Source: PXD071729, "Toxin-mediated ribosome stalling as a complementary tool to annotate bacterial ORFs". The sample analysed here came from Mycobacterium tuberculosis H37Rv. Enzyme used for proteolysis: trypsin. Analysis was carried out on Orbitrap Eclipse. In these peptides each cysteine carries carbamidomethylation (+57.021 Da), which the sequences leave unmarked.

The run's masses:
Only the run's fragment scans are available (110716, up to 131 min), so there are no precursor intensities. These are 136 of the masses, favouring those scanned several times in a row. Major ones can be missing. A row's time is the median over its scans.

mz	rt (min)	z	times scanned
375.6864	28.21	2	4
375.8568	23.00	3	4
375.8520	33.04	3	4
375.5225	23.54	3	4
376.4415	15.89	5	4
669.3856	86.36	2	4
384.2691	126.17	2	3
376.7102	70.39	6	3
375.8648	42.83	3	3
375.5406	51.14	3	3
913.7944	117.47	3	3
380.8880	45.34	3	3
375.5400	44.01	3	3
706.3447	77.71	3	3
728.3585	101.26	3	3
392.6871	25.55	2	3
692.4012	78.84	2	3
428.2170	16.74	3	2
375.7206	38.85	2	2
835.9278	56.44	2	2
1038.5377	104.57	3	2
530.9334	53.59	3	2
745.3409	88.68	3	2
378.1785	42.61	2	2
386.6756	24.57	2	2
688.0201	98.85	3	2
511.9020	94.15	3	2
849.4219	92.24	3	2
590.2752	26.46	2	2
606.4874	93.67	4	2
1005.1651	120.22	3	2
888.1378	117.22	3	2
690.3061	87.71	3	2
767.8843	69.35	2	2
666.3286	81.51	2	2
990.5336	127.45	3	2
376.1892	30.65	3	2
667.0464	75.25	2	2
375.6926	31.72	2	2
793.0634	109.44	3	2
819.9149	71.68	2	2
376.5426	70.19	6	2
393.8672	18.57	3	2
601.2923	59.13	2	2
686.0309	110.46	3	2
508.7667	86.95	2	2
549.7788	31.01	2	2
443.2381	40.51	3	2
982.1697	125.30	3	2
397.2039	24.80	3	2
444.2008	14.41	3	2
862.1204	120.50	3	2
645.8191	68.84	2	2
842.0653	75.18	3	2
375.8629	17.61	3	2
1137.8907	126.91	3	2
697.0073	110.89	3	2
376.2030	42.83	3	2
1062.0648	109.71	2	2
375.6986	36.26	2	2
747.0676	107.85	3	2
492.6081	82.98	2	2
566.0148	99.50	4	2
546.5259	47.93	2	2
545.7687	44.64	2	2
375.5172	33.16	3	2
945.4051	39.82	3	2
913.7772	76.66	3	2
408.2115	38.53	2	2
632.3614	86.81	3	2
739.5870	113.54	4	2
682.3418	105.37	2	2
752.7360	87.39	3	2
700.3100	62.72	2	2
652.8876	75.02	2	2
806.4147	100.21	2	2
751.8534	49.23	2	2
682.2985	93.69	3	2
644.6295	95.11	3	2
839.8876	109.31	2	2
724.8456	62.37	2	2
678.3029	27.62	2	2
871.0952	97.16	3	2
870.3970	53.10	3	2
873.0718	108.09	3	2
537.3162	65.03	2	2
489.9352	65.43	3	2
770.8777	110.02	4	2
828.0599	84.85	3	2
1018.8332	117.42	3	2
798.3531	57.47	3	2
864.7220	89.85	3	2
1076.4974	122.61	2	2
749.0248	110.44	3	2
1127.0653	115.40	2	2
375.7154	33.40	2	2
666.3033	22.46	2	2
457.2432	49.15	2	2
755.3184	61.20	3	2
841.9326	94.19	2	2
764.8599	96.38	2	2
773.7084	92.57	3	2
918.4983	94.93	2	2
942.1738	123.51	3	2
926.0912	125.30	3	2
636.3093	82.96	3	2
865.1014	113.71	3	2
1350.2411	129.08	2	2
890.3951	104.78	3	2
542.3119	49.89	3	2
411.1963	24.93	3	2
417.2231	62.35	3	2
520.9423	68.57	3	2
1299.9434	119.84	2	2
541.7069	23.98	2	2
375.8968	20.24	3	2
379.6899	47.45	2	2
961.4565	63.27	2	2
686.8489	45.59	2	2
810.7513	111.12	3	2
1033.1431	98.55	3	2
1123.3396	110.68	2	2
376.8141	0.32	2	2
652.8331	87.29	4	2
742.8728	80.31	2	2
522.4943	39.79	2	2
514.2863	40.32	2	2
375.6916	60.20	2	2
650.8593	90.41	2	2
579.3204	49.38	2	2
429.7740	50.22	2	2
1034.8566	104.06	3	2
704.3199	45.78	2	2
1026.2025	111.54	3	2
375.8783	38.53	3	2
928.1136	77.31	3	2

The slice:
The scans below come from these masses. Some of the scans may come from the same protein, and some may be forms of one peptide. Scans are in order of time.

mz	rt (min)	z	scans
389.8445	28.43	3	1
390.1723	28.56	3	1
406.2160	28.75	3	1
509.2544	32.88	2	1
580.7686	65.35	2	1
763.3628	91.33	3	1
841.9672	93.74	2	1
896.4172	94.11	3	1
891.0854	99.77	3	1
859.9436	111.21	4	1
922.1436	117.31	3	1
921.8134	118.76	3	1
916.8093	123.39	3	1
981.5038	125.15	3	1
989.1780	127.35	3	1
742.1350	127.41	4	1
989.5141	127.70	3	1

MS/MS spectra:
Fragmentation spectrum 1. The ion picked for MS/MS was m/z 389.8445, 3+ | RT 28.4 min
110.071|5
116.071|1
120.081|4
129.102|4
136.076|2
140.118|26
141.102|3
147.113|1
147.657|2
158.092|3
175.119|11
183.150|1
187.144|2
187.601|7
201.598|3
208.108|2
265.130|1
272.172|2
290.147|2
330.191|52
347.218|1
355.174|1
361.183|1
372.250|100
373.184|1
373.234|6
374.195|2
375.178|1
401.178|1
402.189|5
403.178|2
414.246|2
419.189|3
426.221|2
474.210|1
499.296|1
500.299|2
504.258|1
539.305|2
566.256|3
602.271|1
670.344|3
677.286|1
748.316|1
Proposed sequence: QPGHAE(-h2o)FEDR
Posterior probability: 0.90
Next best: -
Assigned peaks: {"110.071": "imm. H", "120.081": "imm. F", "158.092": "y1-NH3", "175.119": "y1", "201.598": "b4-H2O 2+", "208.108": "b2-H2O", "265.130": "b3-H2O", "290.147": "y2", "375.178": "b7 2+", "401.178": "y3-H2O", "402.189": "b4-H2O", "403.178": "b4-NH3", "419.189": "y3", "474.210": "b5-NH3", "566.256": "y4", "602.271": "b6", "677.286": "y5", "748.316": "y6"}

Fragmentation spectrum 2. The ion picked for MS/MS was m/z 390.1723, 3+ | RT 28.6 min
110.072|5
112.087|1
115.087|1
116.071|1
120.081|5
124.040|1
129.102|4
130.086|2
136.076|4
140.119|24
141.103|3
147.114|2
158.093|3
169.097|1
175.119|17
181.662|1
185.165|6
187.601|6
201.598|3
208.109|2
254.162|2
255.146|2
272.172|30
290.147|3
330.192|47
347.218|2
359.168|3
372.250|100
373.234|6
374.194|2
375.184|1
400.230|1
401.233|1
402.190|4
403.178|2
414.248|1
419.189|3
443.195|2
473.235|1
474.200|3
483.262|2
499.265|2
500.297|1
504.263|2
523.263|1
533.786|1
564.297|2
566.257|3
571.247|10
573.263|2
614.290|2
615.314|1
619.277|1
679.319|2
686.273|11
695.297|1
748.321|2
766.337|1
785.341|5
Relative to scan 1, the neutral mass is about 0.98 Da heavier. Recurring here: that scan's y1, y2, y3 and y4.
Proposed sequence: (pyro)-QPGHAEFEDR
Posterior probability: 0.90
Next best: -
Assigned peaks: {"110.072": "imm. H", "112.087": "imm. R-NH3", "120.081": "imm. F", "158.093": "y1-NH3", "175.119": "y1", "290.147": "y2", "403.178": "b4", "419.189": "y3", "443.195": "y7-H2O 2+", "566.257": "y4", "695.297": "y5", "748.321": "y6-H2O", "766.337": "y6"}

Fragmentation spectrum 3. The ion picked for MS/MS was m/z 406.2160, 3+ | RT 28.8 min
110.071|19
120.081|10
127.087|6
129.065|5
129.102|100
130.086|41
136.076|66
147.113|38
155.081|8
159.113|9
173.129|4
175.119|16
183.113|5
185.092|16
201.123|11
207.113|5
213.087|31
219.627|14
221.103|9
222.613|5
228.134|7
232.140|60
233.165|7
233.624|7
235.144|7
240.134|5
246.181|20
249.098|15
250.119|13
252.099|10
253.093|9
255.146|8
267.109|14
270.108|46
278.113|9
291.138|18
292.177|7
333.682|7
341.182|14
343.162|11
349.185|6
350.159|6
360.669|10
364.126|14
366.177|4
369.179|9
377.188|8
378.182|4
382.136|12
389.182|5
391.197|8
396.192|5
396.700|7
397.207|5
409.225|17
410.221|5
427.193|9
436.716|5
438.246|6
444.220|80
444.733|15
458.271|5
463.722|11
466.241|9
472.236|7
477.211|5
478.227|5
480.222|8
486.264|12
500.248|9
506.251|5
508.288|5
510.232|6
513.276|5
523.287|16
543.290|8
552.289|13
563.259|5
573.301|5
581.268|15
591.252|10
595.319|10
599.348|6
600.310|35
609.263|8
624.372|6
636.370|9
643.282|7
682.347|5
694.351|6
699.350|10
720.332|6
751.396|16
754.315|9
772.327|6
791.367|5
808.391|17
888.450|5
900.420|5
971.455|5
Proposed sequence: AKEHDLNYVK
Posterior probability: 0.99
Next best: -
Assigned peaks: {"110.071": "imm. H", "129.102": "y1-H2O", "130.086": "y1-NH3", "136.076": "imm. Y", "147.113": "y1", "183.113": "b2-NH3", "233.624": "b4 2+", "246.181": "y2", "291.138": "b5 2+", "343.162": "internal-DLN", "364.126": "internal-EHD-H2O", "366.177": "internal-HDL", "382.136": "internal-EHD", "391.197": "internal-LNY", "396.192": "b7-NH3 2+", "438.246": "a4", "444.733": "y7 2+", "466.241": "b4", "480.222": "internal-HDLN", "500.248": "y8-H2O 2+", "510.232": "internal-KEHD", "523.287": "y4", "563.259": "b5-H2O", "573.301": "y9 2+", "581.268": "b5", "636.370": "y5", "694.351": "b6", "751.396": "y6", "791.367": "b7-NH3", "808.391": "b7", "888.450": "y7", "971.455": "b8"}
Likely also present: DPGVPDGR (2+, m/z 406.70): y1 175.119, b2 213.087, y2 232.140, b3 270.108, b4 369.179, y4 444.220, y5 543.290, y6 600.310

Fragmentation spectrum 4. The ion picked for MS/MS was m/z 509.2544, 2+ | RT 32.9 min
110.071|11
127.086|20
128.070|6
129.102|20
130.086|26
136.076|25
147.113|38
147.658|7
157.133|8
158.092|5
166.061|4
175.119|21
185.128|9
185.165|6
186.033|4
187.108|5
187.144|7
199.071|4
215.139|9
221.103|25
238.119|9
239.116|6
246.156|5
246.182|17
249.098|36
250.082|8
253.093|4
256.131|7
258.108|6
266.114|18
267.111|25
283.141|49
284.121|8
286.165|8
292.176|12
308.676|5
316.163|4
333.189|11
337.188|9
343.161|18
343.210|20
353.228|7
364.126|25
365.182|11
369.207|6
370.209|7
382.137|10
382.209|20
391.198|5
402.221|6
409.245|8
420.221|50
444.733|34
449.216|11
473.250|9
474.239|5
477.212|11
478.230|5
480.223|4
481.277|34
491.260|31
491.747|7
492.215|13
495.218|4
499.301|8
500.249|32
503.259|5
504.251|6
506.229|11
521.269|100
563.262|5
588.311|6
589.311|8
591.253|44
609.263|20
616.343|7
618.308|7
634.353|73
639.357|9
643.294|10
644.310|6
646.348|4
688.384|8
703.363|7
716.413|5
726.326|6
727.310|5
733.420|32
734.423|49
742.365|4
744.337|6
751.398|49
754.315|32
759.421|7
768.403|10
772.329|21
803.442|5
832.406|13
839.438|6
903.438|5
Against scan 3, this peptide measures about 199.13 Da lighter. Shared peaks include that scan's y1, y2, y6 and y7 2+. Shifted by that mass: that scan's b4 to 267.111 (b2 here), b5 to 382.137 (b3 here), b6 to 495.218 (b4 here), b7 to 609.263 (b5 here), b8 to 772.329 (b6 here).
Proposed sequence: EHDLNYVK
Posterior probability: 0.99
Next best: -
Assigned peaks: {"110.071": "imm. H", "129.102": "y1-H2O", "130.086": "y1-NH3", "136.076": "imm. Y", "147.113": "y1", "239.116": "a2", "246.182": "y2", "249.098": "b2-H2O", "267.111": "b2", "343.161": "internal-DLN", "364.126": "b3-H2O", "382.137": "b3", "391.198": "internal-LNY", "409.245": "y3", "444.733": "y7 2+", "477.212": "b4-H2O", "480.223": "internal-HDLN", "495.218": "b4", "500.249": "prec-H2O 2+", "591.253": "b5-H2O", "609.263": "b5", "744.337": "a6", "751.398": "y6", "754.315": "b6-H2O", "772.329": "b6"}

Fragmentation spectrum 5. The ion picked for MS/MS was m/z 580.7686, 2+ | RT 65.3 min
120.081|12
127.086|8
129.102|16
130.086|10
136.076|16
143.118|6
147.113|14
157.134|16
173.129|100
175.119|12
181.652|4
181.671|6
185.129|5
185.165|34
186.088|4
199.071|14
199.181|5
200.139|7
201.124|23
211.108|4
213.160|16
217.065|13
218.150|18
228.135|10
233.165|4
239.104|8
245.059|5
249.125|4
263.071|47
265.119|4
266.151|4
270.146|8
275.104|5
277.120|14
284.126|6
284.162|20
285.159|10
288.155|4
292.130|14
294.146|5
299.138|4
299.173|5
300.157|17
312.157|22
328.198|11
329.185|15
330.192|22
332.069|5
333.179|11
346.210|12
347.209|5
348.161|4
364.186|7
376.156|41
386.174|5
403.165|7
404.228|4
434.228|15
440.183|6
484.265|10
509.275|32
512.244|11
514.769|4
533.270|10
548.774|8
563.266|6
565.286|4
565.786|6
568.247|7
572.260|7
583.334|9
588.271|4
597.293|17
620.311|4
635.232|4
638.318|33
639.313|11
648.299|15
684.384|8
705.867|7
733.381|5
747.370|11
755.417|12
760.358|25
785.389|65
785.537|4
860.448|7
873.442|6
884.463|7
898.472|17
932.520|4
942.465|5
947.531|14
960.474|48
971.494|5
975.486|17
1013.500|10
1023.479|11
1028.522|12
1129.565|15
Proposed sequence: M(ox)DLFEYQAK
Posterior probability: 0.99
Next best: -
Assigned peaks: {"120.081": "imm. F", "129.102": "y1-H2O", "130.086": "y1-NH3", "136.076": "imm. Y", "147.113": "y1", "199.071": "b2-CH4SO", "200.139": "y2-H2O", "201.124": "y2-NH3", "218.150": "y2", "245.059": "b2-H2O", "263.071": "b2", "312.157": "b3-CH4SO", "328.198": "y3-H2O", "329.185": "y3-NH3", "346.210": "y3", "348.161": "a3", "376.156": "b3", "440.183": "internal-FEY", "509.275": "y4", "548.774": "prec-CH4SO 2+", "568.247": "internal-FEYQ", "572.260": "prec-NH3 2+", "588.271": "b5-CH4SO", "620.311": "y5-H2O", "638.318": "y5", "785.389": "y6", "898.472": "y7", "1013.500": "y8"}
Likely also present: VIVQGITGSEATVHTAR (3+, m/z 580.32): y1 175.119, b2 213.160, y3 347.209, y4 484.265, y5 583.334, y6 684.384, y7 755.417, y8 884.463, y9 971.494, y10 1028.522, y11 1129.565

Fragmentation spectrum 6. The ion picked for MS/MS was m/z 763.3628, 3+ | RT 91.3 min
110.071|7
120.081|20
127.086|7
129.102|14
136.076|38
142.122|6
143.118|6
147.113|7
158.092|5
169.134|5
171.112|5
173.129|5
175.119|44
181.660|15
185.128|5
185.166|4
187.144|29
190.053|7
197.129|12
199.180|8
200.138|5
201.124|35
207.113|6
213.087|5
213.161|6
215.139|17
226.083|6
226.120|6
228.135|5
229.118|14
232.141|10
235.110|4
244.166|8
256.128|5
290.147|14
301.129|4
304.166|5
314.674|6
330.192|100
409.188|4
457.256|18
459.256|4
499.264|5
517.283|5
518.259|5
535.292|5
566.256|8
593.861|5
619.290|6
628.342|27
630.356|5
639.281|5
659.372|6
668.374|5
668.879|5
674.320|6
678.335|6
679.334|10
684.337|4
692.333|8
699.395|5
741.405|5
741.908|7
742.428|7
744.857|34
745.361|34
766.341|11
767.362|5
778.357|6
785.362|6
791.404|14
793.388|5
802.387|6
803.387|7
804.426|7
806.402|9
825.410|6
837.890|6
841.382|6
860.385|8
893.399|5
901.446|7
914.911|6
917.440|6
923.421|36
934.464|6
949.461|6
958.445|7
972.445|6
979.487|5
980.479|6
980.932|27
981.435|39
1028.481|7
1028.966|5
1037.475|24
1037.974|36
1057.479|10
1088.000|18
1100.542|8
Against scan 2, the neutral mass is about 1119.57 Da heavier. Shared peaks include that scan's y1, y2, y4 and y6.
Proposed sequence: ITLDGNADFRQPGHAEFEDR
Posterior probability: 0.99
Next best: -
Assigned peaks: {"110.071": "imm. H", "120.081": "imm. F", "158.092": "y1-NH3", "175.119": "y1", "187.144": "a2", "197.129": "b2-H2O", "215.139": "b2", "290.147": "y2", "566.256": "y4", "684.337": "b13-H2O 2+", "744.857": "y12 2+", "745.361": "y12 2+ M+1", "766.341": "y6", "837.890": "y14 2+", "914.911": "y16-NH3 2+", "923.421": "y16 2+", "980.932": "y17 2+", "981.435": "y17 2+ M+1", "1028.481": "y18-H2O 2+", "1028.966": "y18-NH3 2+", "1037.475": "y18 2+", "1037.974": "y18 2+ M+1", "1057.479": "y9", "1088.000": "y19 2+"}
Likely also present: GVFVLAATSNPEGAAVQNAAADGR (3+, m/z 762.72): y2 232.141, b3 304.166, y7 674.320, y8 802.387, y9 901.446, y12 1100.542

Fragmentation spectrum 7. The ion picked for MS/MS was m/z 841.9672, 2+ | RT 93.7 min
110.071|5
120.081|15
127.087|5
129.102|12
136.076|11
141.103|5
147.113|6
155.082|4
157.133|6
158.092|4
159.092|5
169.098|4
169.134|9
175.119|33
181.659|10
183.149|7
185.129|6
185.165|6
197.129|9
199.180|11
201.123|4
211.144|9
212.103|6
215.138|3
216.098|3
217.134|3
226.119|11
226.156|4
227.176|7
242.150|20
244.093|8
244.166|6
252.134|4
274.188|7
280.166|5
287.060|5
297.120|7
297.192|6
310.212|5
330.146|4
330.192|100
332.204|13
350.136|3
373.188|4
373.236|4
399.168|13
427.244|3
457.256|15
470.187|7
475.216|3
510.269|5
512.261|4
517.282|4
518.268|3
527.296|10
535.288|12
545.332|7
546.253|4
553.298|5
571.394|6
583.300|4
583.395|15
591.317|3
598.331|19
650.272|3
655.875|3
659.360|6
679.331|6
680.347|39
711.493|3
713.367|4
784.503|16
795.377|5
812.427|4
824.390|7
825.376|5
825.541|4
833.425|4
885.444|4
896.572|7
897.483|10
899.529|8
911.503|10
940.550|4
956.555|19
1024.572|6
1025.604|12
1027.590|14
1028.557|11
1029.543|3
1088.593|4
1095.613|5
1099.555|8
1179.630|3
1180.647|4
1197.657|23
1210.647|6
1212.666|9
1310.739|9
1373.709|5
Proposed sequence: ALGMLGDEANKPLVVR
Posterior probability: 0.99
Next best: -
Assigned peaks: {"157.133": "a2", "158.092": "y1-NH3", "175.119": "y1", "185.129": "b2", "242.150": "b3", "274.188": "y2", "373.188": "b4", "583.395": "y5", "655.875": "y12 2+", "711.493": "y6", "825.541": "y7", "896.572": "y8", "1025.604": "y9", "1179.630": "y11-H2O", "1180.647": "y11-NH3", "1197.657": "y11", "1310.739": "y12"}
Likely also present: LLDQGQAGDNVGLLLR (2+, m/z 841.47): b2 227.176, y5 571.394, y7 784.503, y8 899.529, y9 956.555, y10 1027.590, y12 1212.666

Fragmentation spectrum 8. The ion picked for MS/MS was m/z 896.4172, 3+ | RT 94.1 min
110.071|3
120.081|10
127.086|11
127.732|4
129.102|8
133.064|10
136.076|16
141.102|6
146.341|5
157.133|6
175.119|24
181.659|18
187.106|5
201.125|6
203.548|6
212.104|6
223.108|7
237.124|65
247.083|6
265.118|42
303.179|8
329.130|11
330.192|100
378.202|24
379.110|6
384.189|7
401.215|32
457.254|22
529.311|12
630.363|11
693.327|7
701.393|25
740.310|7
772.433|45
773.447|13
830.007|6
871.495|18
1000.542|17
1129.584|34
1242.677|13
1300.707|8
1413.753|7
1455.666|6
Proposed sequence: TYLAMCSVEGGM(ox)EIEEVAATKPER
Posterior probability: 0.75
Next best: TYLAM(ox)CSVEGGMEIEEVAATKPER 0.20
Assigned peaks under the best match: {"136.076": "imm. Y", "175.119": "y1", "187.106": "internal-SV", "237.124": "a2", "265.118": "b2", "378.202": "b3", "379.110": "internal-MCS", "384.189": "y3-NH3", "401.215": "y3", "529.311": "y4", "630.363": "y5", "701.393": "y6", "740.310": "b6", "772.433": "y7", "871.495": "y8", "1000.542": "y9", "1129.584": "y10", "1242.677": "y11"}

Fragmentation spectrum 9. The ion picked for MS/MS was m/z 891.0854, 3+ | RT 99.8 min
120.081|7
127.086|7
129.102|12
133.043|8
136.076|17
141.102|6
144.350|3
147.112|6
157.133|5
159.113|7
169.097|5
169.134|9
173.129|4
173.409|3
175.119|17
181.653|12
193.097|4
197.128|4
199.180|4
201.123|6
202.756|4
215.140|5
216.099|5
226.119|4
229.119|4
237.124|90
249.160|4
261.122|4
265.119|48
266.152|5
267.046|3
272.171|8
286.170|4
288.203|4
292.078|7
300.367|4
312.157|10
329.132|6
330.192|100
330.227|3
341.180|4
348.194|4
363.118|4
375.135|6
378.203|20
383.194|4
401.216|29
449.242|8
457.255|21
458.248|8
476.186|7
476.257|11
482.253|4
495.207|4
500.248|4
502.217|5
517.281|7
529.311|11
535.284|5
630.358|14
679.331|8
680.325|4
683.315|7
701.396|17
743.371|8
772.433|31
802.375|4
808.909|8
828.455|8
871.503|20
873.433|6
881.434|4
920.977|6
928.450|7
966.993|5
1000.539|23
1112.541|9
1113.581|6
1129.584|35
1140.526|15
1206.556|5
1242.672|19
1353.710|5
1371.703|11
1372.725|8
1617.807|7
Proposed sequence: TYLAMCSVEGGMEIEEVAATKPER
Posterior probability: 0.99
Next best: -
Assigned peaks: {"133.043": "imm. C(cam)", "136.076": "imm. Y", "175.119": "y1", "201.123": "internal-VE-CO", "229.119": "internal-VE", "237.124": "a2", "265.119": "b2", "292.078": "internal-MC", "348.194": "internal-YLA", "363.118": "internal-AMC", "375.135": "internal-EGGM", "378.203": "b3", "401.216": "y3", "449.242": "b4", "476.186": "internal-CSVE", "529.311": "y4", "630.358": "y5", "701.396": "y6", "743.371": "y13-NH3 2+", "772.433": "y7", "808.909": "y15 2+", "871.503": "y8", "873.433": "y16 2+", "1000.539": "y9", "1129.584": "y10", "1242.672": "y11", "1353.710": "y12-H2O", "1371.703": "y12"}

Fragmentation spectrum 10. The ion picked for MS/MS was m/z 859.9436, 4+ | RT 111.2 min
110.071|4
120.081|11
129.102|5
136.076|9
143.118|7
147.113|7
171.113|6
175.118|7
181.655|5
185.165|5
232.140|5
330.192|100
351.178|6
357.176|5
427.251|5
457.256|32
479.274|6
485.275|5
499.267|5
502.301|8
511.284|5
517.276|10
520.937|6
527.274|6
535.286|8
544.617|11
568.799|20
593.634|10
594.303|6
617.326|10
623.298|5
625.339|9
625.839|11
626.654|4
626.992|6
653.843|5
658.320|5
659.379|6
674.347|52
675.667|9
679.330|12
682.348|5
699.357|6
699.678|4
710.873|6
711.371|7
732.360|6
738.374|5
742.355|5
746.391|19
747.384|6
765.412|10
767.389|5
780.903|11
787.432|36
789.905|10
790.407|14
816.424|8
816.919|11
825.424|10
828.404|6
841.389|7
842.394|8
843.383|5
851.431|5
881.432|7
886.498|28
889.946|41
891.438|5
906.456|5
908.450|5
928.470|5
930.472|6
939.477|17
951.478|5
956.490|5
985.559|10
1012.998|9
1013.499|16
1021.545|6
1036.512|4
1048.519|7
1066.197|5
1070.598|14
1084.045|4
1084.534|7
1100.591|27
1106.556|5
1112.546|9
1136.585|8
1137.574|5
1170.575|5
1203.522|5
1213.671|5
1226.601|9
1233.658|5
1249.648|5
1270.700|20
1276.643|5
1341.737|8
Proposed sequence: HGGVKPANFLDIGGGASAEVM(ox)AAGLDVVLGDQQVK
Posterior probability: 0.99
Next best: -
Assigned peaks: {"110.071": "imm. H", "120.081": "imm. F", "129.102": "y1-H2O", "143.118": "internal-IG-CO", "147.113": "y1", "171.113": "internal-IG", "351.178": "b4", "357.176": "internal-AGLD", "479.274": "b5", "485.275": "y4-NH3", "502.301": "y4", "511.284": "b10 2+", "568.799": "b11 2+", "593.634": "b19 3+", "617.326": "y5", "625.339": "b12 2+", "625.839": "b12 2+ M+1", "626.654": "b20 3+", "626.992": "b20 3+ M+1", "653.843": "b13 2+", "658.320": "internal-PANFLD", "674.347": "y6", "675.667": "b21 3+", "710.873": "b15 2+", "711.371": "b15 2+ M+1", "746.391": "b16 2+", "780.903": "b17-H2O 2+", "787.432": "y7", "789.905": "b17 2+", "790.407": "b17 2+ M+1", "816.424": "b18-H2O 2+", "816.919": "b18-NH3 2+", "825.424": "b18 2+", "881.432": "b19-NH3 2+", "886.498": "y8", "889.946": "b19 2+", "891.438": "b9-NH3", "930.472": "b20-H2O 2+", "939.477": "b20 2+", "985.559": "y9", "1012.998": "b21 2+", "1013.499": "b21 2+ M+1", "1048.519": "b22 2+", "1084.045": "b23 2+", "1100.591": "y10", "1112.546": "b24 2+", "1136.585": "b11", "1213.671": "y11", "1226.601": "b26 2+", "1270.700": "y12", "1341.737": "y13"}

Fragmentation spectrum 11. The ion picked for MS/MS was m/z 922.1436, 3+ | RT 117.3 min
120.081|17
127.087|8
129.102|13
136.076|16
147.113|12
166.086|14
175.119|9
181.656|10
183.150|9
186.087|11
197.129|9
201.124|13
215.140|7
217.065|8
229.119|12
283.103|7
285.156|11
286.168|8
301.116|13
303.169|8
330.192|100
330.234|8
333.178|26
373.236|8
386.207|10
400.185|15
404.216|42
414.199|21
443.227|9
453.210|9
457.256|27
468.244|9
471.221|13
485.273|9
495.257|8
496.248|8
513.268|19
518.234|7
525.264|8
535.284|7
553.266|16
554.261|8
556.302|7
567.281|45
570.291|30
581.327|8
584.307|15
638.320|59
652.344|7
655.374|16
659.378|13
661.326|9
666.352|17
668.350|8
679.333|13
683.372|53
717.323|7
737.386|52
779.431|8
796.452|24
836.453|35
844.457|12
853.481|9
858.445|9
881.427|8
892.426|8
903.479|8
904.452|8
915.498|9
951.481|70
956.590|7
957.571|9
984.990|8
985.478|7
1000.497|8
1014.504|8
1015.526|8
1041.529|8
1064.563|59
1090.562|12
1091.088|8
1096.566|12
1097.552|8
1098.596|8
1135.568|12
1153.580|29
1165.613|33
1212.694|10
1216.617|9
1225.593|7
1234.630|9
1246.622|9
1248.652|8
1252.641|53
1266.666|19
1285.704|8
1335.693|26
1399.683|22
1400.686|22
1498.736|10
Proposed sequence: LDGQVGIIGN(deam)GAGLVM(ox)STLDVVAYAGEK
Posterior probability: 0.95
Next best: -
Assigned peaks: {"129.102": "y1-H2O", "136.076": "imm. Y", "147.113": "y1", "186.087": "internal-GQ", "197.129": "internal-TL-H2O", "201.124": "a2", "215.140": "internal-TL", "229.119": "b2", "285.156": "internal-GQV", "301.116": "internal-DGQ", "333.178": "y3", "386.207": "y4-H2O", "400.185": "internal-DGQV", "404.216": "y4", "414.199": "b4", "485.273": "a5", "495.257": "b5-H2O", "513.268": "b5", "553.266": "b6-NH3", "567.281": "y5", "570.291": "b6", "638.320": "y6", "666.352": "b7-NH3", "683.372": "b7", "737.386": "y7", "779.431": "b8-NH3", "796.452": "b8", "836.453": "y8", "853.481": "b9", "951.481": "y9", "984.990": "y20 2+", "1041.529": "y21 2+", "1064.563": "y10", "1096.566": "b12", "1135.568": "b13-H2O", "1153.580": "b13", "1165.613": "y11", "1234.630": "y12-H2O", "1248.652": "b14-H2O", "1252.641": "y12", "1266.666": "b14", "1399.683": "y13", "1400.686": "y13 M+1", "1498.736": "y14"}

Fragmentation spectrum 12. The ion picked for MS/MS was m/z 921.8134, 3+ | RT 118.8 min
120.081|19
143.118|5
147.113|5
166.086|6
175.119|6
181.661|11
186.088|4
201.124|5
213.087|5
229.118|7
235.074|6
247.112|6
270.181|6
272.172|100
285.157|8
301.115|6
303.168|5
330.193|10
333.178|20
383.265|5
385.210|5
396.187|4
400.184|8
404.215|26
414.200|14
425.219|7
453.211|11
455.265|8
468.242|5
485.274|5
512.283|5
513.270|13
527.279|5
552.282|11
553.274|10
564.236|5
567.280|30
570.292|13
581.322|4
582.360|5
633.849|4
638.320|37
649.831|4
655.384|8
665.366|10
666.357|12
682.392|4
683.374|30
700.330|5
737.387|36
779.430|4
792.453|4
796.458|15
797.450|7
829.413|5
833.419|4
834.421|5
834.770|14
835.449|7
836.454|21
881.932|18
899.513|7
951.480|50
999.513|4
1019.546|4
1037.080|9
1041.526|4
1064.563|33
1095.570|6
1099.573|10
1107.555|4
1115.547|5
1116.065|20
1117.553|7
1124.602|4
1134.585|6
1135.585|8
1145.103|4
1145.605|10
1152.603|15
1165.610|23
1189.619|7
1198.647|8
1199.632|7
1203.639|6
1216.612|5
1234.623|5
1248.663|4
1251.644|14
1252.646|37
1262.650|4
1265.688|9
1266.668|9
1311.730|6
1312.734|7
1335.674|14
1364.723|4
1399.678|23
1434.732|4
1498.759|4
Compared with scan 11, this peptide measures about 0.99 Da lighter. Recurring here: scan 11's y7, y8, y9, y10, y11, y12, y13 and y14. Moved by the same mass: scan 11's b12 to 1095.570, b13 to 1152.603, b14 to 1265.688.
Proposed sequence: LDGQVGIIGNGAGLVM(ox)STLDVVAYAGEK
Posterior probability: 0.99
Next best: -
Assigned peaks: {"147.113": "y1", "186.088": "internal-GQ", "201.124": "a2", "229.118": "b2", "235.074": "internal-M(ox)S", "247.112": "internal-VM(ox)", "270.181": "internal-VGI", "285.157": "internal-GQV", "301.115": "internal-DGQ", "333.178": "y3", "383.265": "internal-VGII", "385.210": "internal-DVVA", "396.187": "b4-H2O", "400.184": "internal-DGQV", "404.215": "y4", "414.200": "b4", "485.274": "a5", "513.270": "b5", "552.282": "b6-H2O", "567.280": "y5", "570.292": "b6", "638.320": "y6", "655.384": "a7", "665.366": "b7-H2O", "683.374": "b7", "737.387": "y7", "779.430": "b8-NH3", "796.458": "b8", "836.454": "y8", "951.480": "y9", "1064.563": "y10", "1095.570": "b12", "1124.602": "a13", "1134.585": "b13-H2O", "1135.585": "b13-NH3", "1152.603": "b13", "1165.610": "y11", "1234.623": "y12-H2O", "1248.663": "b14-NH3", "1252.646": "y12", "1265.688": "b14", "1335.674": "y13-CH4SO", "1399.678": "y13", "1498.759": "y14"}

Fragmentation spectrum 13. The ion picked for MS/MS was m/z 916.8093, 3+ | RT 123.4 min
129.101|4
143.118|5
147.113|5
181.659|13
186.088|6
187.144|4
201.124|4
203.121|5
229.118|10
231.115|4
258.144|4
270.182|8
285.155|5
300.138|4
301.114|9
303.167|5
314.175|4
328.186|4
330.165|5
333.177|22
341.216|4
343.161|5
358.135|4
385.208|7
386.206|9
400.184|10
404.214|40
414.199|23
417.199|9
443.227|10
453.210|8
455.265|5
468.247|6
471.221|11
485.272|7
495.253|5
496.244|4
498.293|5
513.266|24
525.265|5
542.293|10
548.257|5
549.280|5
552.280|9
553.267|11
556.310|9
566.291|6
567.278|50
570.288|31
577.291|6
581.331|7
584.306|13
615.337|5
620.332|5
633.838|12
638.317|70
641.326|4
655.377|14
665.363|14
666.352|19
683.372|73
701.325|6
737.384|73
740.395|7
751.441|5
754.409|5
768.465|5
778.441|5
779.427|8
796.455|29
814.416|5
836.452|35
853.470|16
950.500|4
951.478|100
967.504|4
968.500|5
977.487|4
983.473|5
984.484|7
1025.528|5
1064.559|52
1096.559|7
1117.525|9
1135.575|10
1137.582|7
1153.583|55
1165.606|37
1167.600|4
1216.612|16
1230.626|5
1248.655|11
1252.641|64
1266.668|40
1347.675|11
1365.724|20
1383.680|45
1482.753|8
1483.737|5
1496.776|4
Compared with scan 11, the neutral mass is about 16.00 Da lighter. Shared peaks include that scan's y5, y6, y7, y8, y9, y10, y11 and y12. Moved by the same mass: that scan's y13 to 1383.680, y14 to 1482.753.
Proposed sequence: LDGQVGIIGN(deam)GAGLVMSTLDVVAYAGEK
Posterior probability: 0.98
Next best: -
Assigned peaks: {"129.101": "y1-H2O", "147.113": "y1", "186.088": "internal-GQ", "201.124": "a2", "203.121": "internal-VM-CO", "229.118": "b2", "231.115": "internal-VM", "258.144": "a3", "270.182": "internal-VGI", "285.155": "internal-GQV", "301.114": "internal-DGQ", "328.186": "internal-LDV", "330.165": "internal-TLD", "333.177": "y3", "341.216": "internal-GIIG", "343.161": "internal-IGN(deam)G", "385.208": "internal-DVVA", "386.206": "y4-H2O", "400.184": "internal-DGQV", "404.214": "y4", "414.199": "b4", "417.199": "internal-STLD", "485.272": "a5", "495.253": "b5-H2O", "496.244": "b5-NH3", "513.266": "b5", "542.293": "a6", "552.280": "b6-H2O", "553.267": "b6-NH3", "567.278": "y5", "570.288": "b6", "638.317": "y6", "655.377": "a7", "665.363": "b7-H2O", "666.352": "b7-NH3", "683.372": "b7", "737.384": "y7", "768.465": "a8", "778.441": "b8-H2O", "779.427": "b8-NH3", "796.455": "b8", "836.452": "y8", "853.470": "b9", "950.500": "b10-H2O", "951.478": "y9", "968.500": "b10", "1025.528": "b11", "1064.559": "y10", "1096.559": "b12", "1135.575": "b13-H2O", "1153.583": "b13", "1165.606": "y11", "1248.655": "b14-H2O", "1252.641": "y12", "1266.668": "b14", "1365.724": "b15", "1383.680": "y13", "1482.753": "y14", "1496.776": "b16"}

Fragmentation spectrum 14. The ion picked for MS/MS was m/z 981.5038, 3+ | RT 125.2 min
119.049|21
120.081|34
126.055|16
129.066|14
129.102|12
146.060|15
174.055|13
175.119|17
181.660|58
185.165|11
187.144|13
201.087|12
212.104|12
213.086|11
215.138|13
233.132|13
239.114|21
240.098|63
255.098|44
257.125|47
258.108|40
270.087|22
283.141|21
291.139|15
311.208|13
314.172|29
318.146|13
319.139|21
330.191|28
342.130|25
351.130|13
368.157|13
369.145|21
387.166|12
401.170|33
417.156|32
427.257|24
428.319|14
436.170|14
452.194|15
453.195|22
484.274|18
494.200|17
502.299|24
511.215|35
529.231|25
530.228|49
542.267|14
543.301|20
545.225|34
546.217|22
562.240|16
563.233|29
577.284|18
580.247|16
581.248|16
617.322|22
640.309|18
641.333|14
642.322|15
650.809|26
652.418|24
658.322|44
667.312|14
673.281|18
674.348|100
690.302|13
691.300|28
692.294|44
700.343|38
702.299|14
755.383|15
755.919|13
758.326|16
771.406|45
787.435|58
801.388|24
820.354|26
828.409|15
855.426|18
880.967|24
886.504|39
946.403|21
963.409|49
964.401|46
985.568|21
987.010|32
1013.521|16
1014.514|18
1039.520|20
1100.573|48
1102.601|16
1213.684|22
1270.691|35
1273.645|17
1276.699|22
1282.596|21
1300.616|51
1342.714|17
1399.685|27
Against scan 10, this peptide measures about 494.26 Da lighter. The peaks in common include that scan's y4, y5, y6, y7, y8, y9, y11 and y12.
Proposed sequence: PANFLDIGGGASAEVMAAGLDVVLGDQQVK
Posterior probability: 0.99
Next best: -
Assigned peaks: {"120.081": "imm. F", "129.102": "y1-H2O", "283.141": "b3", "314.172": "internal-DVV", "427.257": "internal-LDVV", "484.274": "y9-H2O 2+", "502.299": "y4", "543.301": "b5", "617.322": "y5", "640.309": "b6-H2O", "658.322": "b6", "674.348": "y6", "771.406": "b7", "787.435": "y7", "886.504": "y8", "985.568": "y9", "1013.521": "b11", "1213.684": "y11", "1270.691": "y12", "1282.596": "b14-H2O", "1300.616": "b14", "1399.685": "b15"}

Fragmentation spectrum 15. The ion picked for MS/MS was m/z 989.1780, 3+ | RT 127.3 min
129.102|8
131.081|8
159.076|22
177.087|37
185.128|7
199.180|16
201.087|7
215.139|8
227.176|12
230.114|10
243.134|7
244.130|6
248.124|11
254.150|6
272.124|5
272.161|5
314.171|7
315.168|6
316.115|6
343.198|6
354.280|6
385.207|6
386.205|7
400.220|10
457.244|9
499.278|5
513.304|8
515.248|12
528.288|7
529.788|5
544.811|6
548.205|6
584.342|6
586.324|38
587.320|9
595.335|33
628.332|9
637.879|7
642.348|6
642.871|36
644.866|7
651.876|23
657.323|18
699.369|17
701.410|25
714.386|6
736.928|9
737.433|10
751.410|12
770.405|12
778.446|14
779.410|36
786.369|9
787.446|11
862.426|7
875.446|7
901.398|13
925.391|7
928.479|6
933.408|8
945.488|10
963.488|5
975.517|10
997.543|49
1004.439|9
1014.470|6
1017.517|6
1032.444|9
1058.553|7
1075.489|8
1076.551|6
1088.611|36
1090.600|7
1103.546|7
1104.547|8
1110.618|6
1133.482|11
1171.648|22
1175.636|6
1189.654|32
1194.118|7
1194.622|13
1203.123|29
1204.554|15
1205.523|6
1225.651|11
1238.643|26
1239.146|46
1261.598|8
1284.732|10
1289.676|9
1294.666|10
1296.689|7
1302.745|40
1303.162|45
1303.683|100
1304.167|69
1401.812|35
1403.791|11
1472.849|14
Proposed sequence: ILTEANHPLVTLVATMDEAADKAAELASA
Posterior probability: 0.99
Next best: -
Assigned peaks: {"159.076": "y2-H2O", "177.087": "y2", "185.128": "internal-LA", "199.180": "a2", "201.087": "internal-EA", "215.139": "internal-LT", "227.176": "b2", "230.114": "y3-H2O", "243.134": "internal-EL", "244.130": "internal-DK", "248.124": "y3", "254.150": "internal-VAT-H2O", "272.124": "internal-EAA", "272.161": "internal-VAT", "314.171": "internal-AEL", "315.168": "internal-ADK", "316.115": "internal-DEA", "343.198": "y4-H2O", "385.207": "internal-AAEL", "386.205": "internal-AADK", "400.220": "internal-KAAE", "544.811": "b10 2+", "586.324": "b11-H2O 2+", "595.335": "b11 2+", "642.348": "b6", "642.871": "b12-H2O 2+", "651.876": "b12 2+", "701.410": "b13 2+", "736.928": "b14 2+", "737.433": "b14 2+ M+1", "751.410": "a7", "778.446": "b15-H2O 2+", "779.410": "b7", "787.446": "b15 2+", "875.446": "y9", "928.479": "y10-H2O", "1017.517": "y11", "1088.611": "b10", "1103.546": "b21 2+", "1171.648": "b11-H2O", "1189.654": "b11", "1194.118": "b23-H2O 2+", "1194.622": "b23-NH3 2+", "1203.123": "b23 2+", "1238.643": "b24 2+", "1239.146": "b24 2+ M+1", "1261.598": "y13", "1284.732": "b12-H2O", "1302.745": "b12", "1303.162": "b25 2+", "1401.812": "b13", "1472.849": "b14"}

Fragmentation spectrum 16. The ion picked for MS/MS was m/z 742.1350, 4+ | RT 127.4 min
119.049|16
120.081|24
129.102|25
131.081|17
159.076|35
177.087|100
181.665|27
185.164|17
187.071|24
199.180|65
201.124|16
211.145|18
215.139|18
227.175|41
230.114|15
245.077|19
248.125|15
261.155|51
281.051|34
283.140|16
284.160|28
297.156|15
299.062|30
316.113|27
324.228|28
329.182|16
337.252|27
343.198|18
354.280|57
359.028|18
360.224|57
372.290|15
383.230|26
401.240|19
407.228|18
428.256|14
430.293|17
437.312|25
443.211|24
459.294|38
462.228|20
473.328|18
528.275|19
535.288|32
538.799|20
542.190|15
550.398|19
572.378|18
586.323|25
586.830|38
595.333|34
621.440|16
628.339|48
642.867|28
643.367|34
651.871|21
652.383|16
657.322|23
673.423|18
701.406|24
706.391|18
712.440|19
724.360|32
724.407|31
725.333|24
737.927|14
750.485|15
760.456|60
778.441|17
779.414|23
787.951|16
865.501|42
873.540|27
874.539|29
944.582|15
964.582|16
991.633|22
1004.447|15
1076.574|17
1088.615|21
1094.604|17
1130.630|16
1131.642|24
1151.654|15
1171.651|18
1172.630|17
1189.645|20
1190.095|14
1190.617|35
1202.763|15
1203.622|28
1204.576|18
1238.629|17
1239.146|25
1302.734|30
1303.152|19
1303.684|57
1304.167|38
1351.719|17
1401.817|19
Same neutral mass as scan 15, at another charge and at about the same time. The peaks in common include scan 15's b12, b12 2+, b13, b13 2+, b24 2+, b25 2+, y2 and y3.
Proposed sequence: ILTEANHPLVTLVATMDEAADKAAELASA
Posterior probability: 0.90
Next best: -
Assigned peaks: {"159.076": "y2-H2O", "177.087": "y2", "199.180": "a2", "227.175": "b2", "230.114": "y3-H2O", "248.125": "y3", "316.113": "internal-DEA", "343.198": "y4-H2O", "586.323": "b11-H2O 2+", "586.830": "b11-NH3 2+", "595.333": "b11 2+", "642.867": "b12-H2O 2+", "643.367": "b12-NH3 2+", "651.871": "b12 2+", "701.406": "b13 2+", "778.441": "b15-H2O 2+", "779.414": "b7", "1088.615": "b10", "1171.651": "b11-H2O", "1172.630": "b11-NH3", "1189.645": "b11", "1238.629": "b24 2+", "1302.734": "b12", "1303.152": "b25 2+", "1401.817": "b13"}

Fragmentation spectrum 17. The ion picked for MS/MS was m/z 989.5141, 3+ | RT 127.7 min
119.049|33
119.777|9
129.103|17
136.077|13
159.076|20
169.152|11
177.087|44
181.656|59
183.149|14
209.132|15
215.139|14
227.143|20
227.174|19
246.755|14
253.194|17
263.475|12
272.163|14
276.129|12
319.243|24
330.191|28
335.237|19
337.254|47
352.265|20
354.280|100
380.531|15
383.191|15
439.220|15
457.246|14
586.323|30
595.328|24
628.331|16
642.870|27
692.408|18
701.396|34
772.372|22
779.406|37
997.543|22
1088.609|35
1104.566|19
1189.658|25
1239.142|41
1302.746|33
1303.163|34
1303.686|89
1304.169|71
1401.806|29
Proposed sequence: ILTEANHPLVTLVATMDEAADKAAELASA via the M+1 peak
Posterior probability: 0.90
Next best: -
Assigned peaks: {"159.076": "y2-H2O", "177.087": "y2", "227.174": "b2", "586.323": "b11-H2O 2+", "595.328": "b11 2+", "642.870": "b12-H2O 2+", "692.408": "b13-H2O 2+", "701.396": "b13 2+", "779.406": "b7", "1088.609": "b10", "1189.658": "b11", "1302.746": "b12", "1303.163": "b25 2+", "1401.806": "b13"}

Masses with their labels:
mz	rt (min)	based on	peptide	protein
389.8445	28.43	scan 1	QPGHAE(-h2o)FEDR	sucC
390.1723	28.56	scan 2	(pyro)-QPGHAEFEDR	sucC
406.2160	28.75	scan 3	AKEHDLNYVK	sucC
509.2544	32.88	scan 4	EHDLNYVK	sucC
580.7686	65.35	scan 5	M(ox)DLFEYQAK	sucC
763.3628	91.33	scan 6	ITLDGNADFRQPGHAEFEDR	sucC
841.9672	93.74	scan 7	ALGMLGDEANKPLVVR	sucC
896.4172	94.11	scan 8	TYLAMCSVEGGM(ox)EIEEVAATKPER (site uncertain)	sucC
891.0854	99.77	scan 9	TYLAMCSVEGGMEIEEVAATKPER	sucC
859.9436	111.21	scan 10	HGGVKPANFLDIGGGASAEVM(ox)AAGLDVVLGDQQVK	sucC
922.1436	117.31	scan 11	LDGQVGIIGN(deam)GAGLVM(ox)STLDVVAYAGEK	sucC
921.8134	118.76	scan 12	LDGQVGIIGNGAGLVM(ox)STLDVVAYAGEK	sucC
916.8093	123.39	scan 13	LDGQVGIIGN(deam)GAGLVMSTLDVVAYAGEK	sucC
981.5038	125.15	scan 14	PANFLDIGGGASAEVMAAGLDVVLGDQQVK	sucC
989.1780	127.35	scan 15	ILTEANHPLVTLVATMDEAADKAAELASA	sucC
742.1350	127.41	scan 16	ILTEANHPLVTLVATMDEAADKAAELASA	sucC
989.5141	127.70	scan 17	ILTEANHPLVTLVATMDEAADKAAELASA via the M+1 peak	sucC

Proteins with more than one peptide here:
- Scans 1, 2, 3, 4, 5, 6, 7, 8, 9, 10, 11, 12, 13, 14, 15, 16 and 17: 11 peptides of Succinate--CoA ligase [ADP-forming] subunit beta (sucC, P9WGC5). These scans cover residues 1-9, 112-135, 208-227, 237-309, 332-347 and 359-387 of its 387 residues.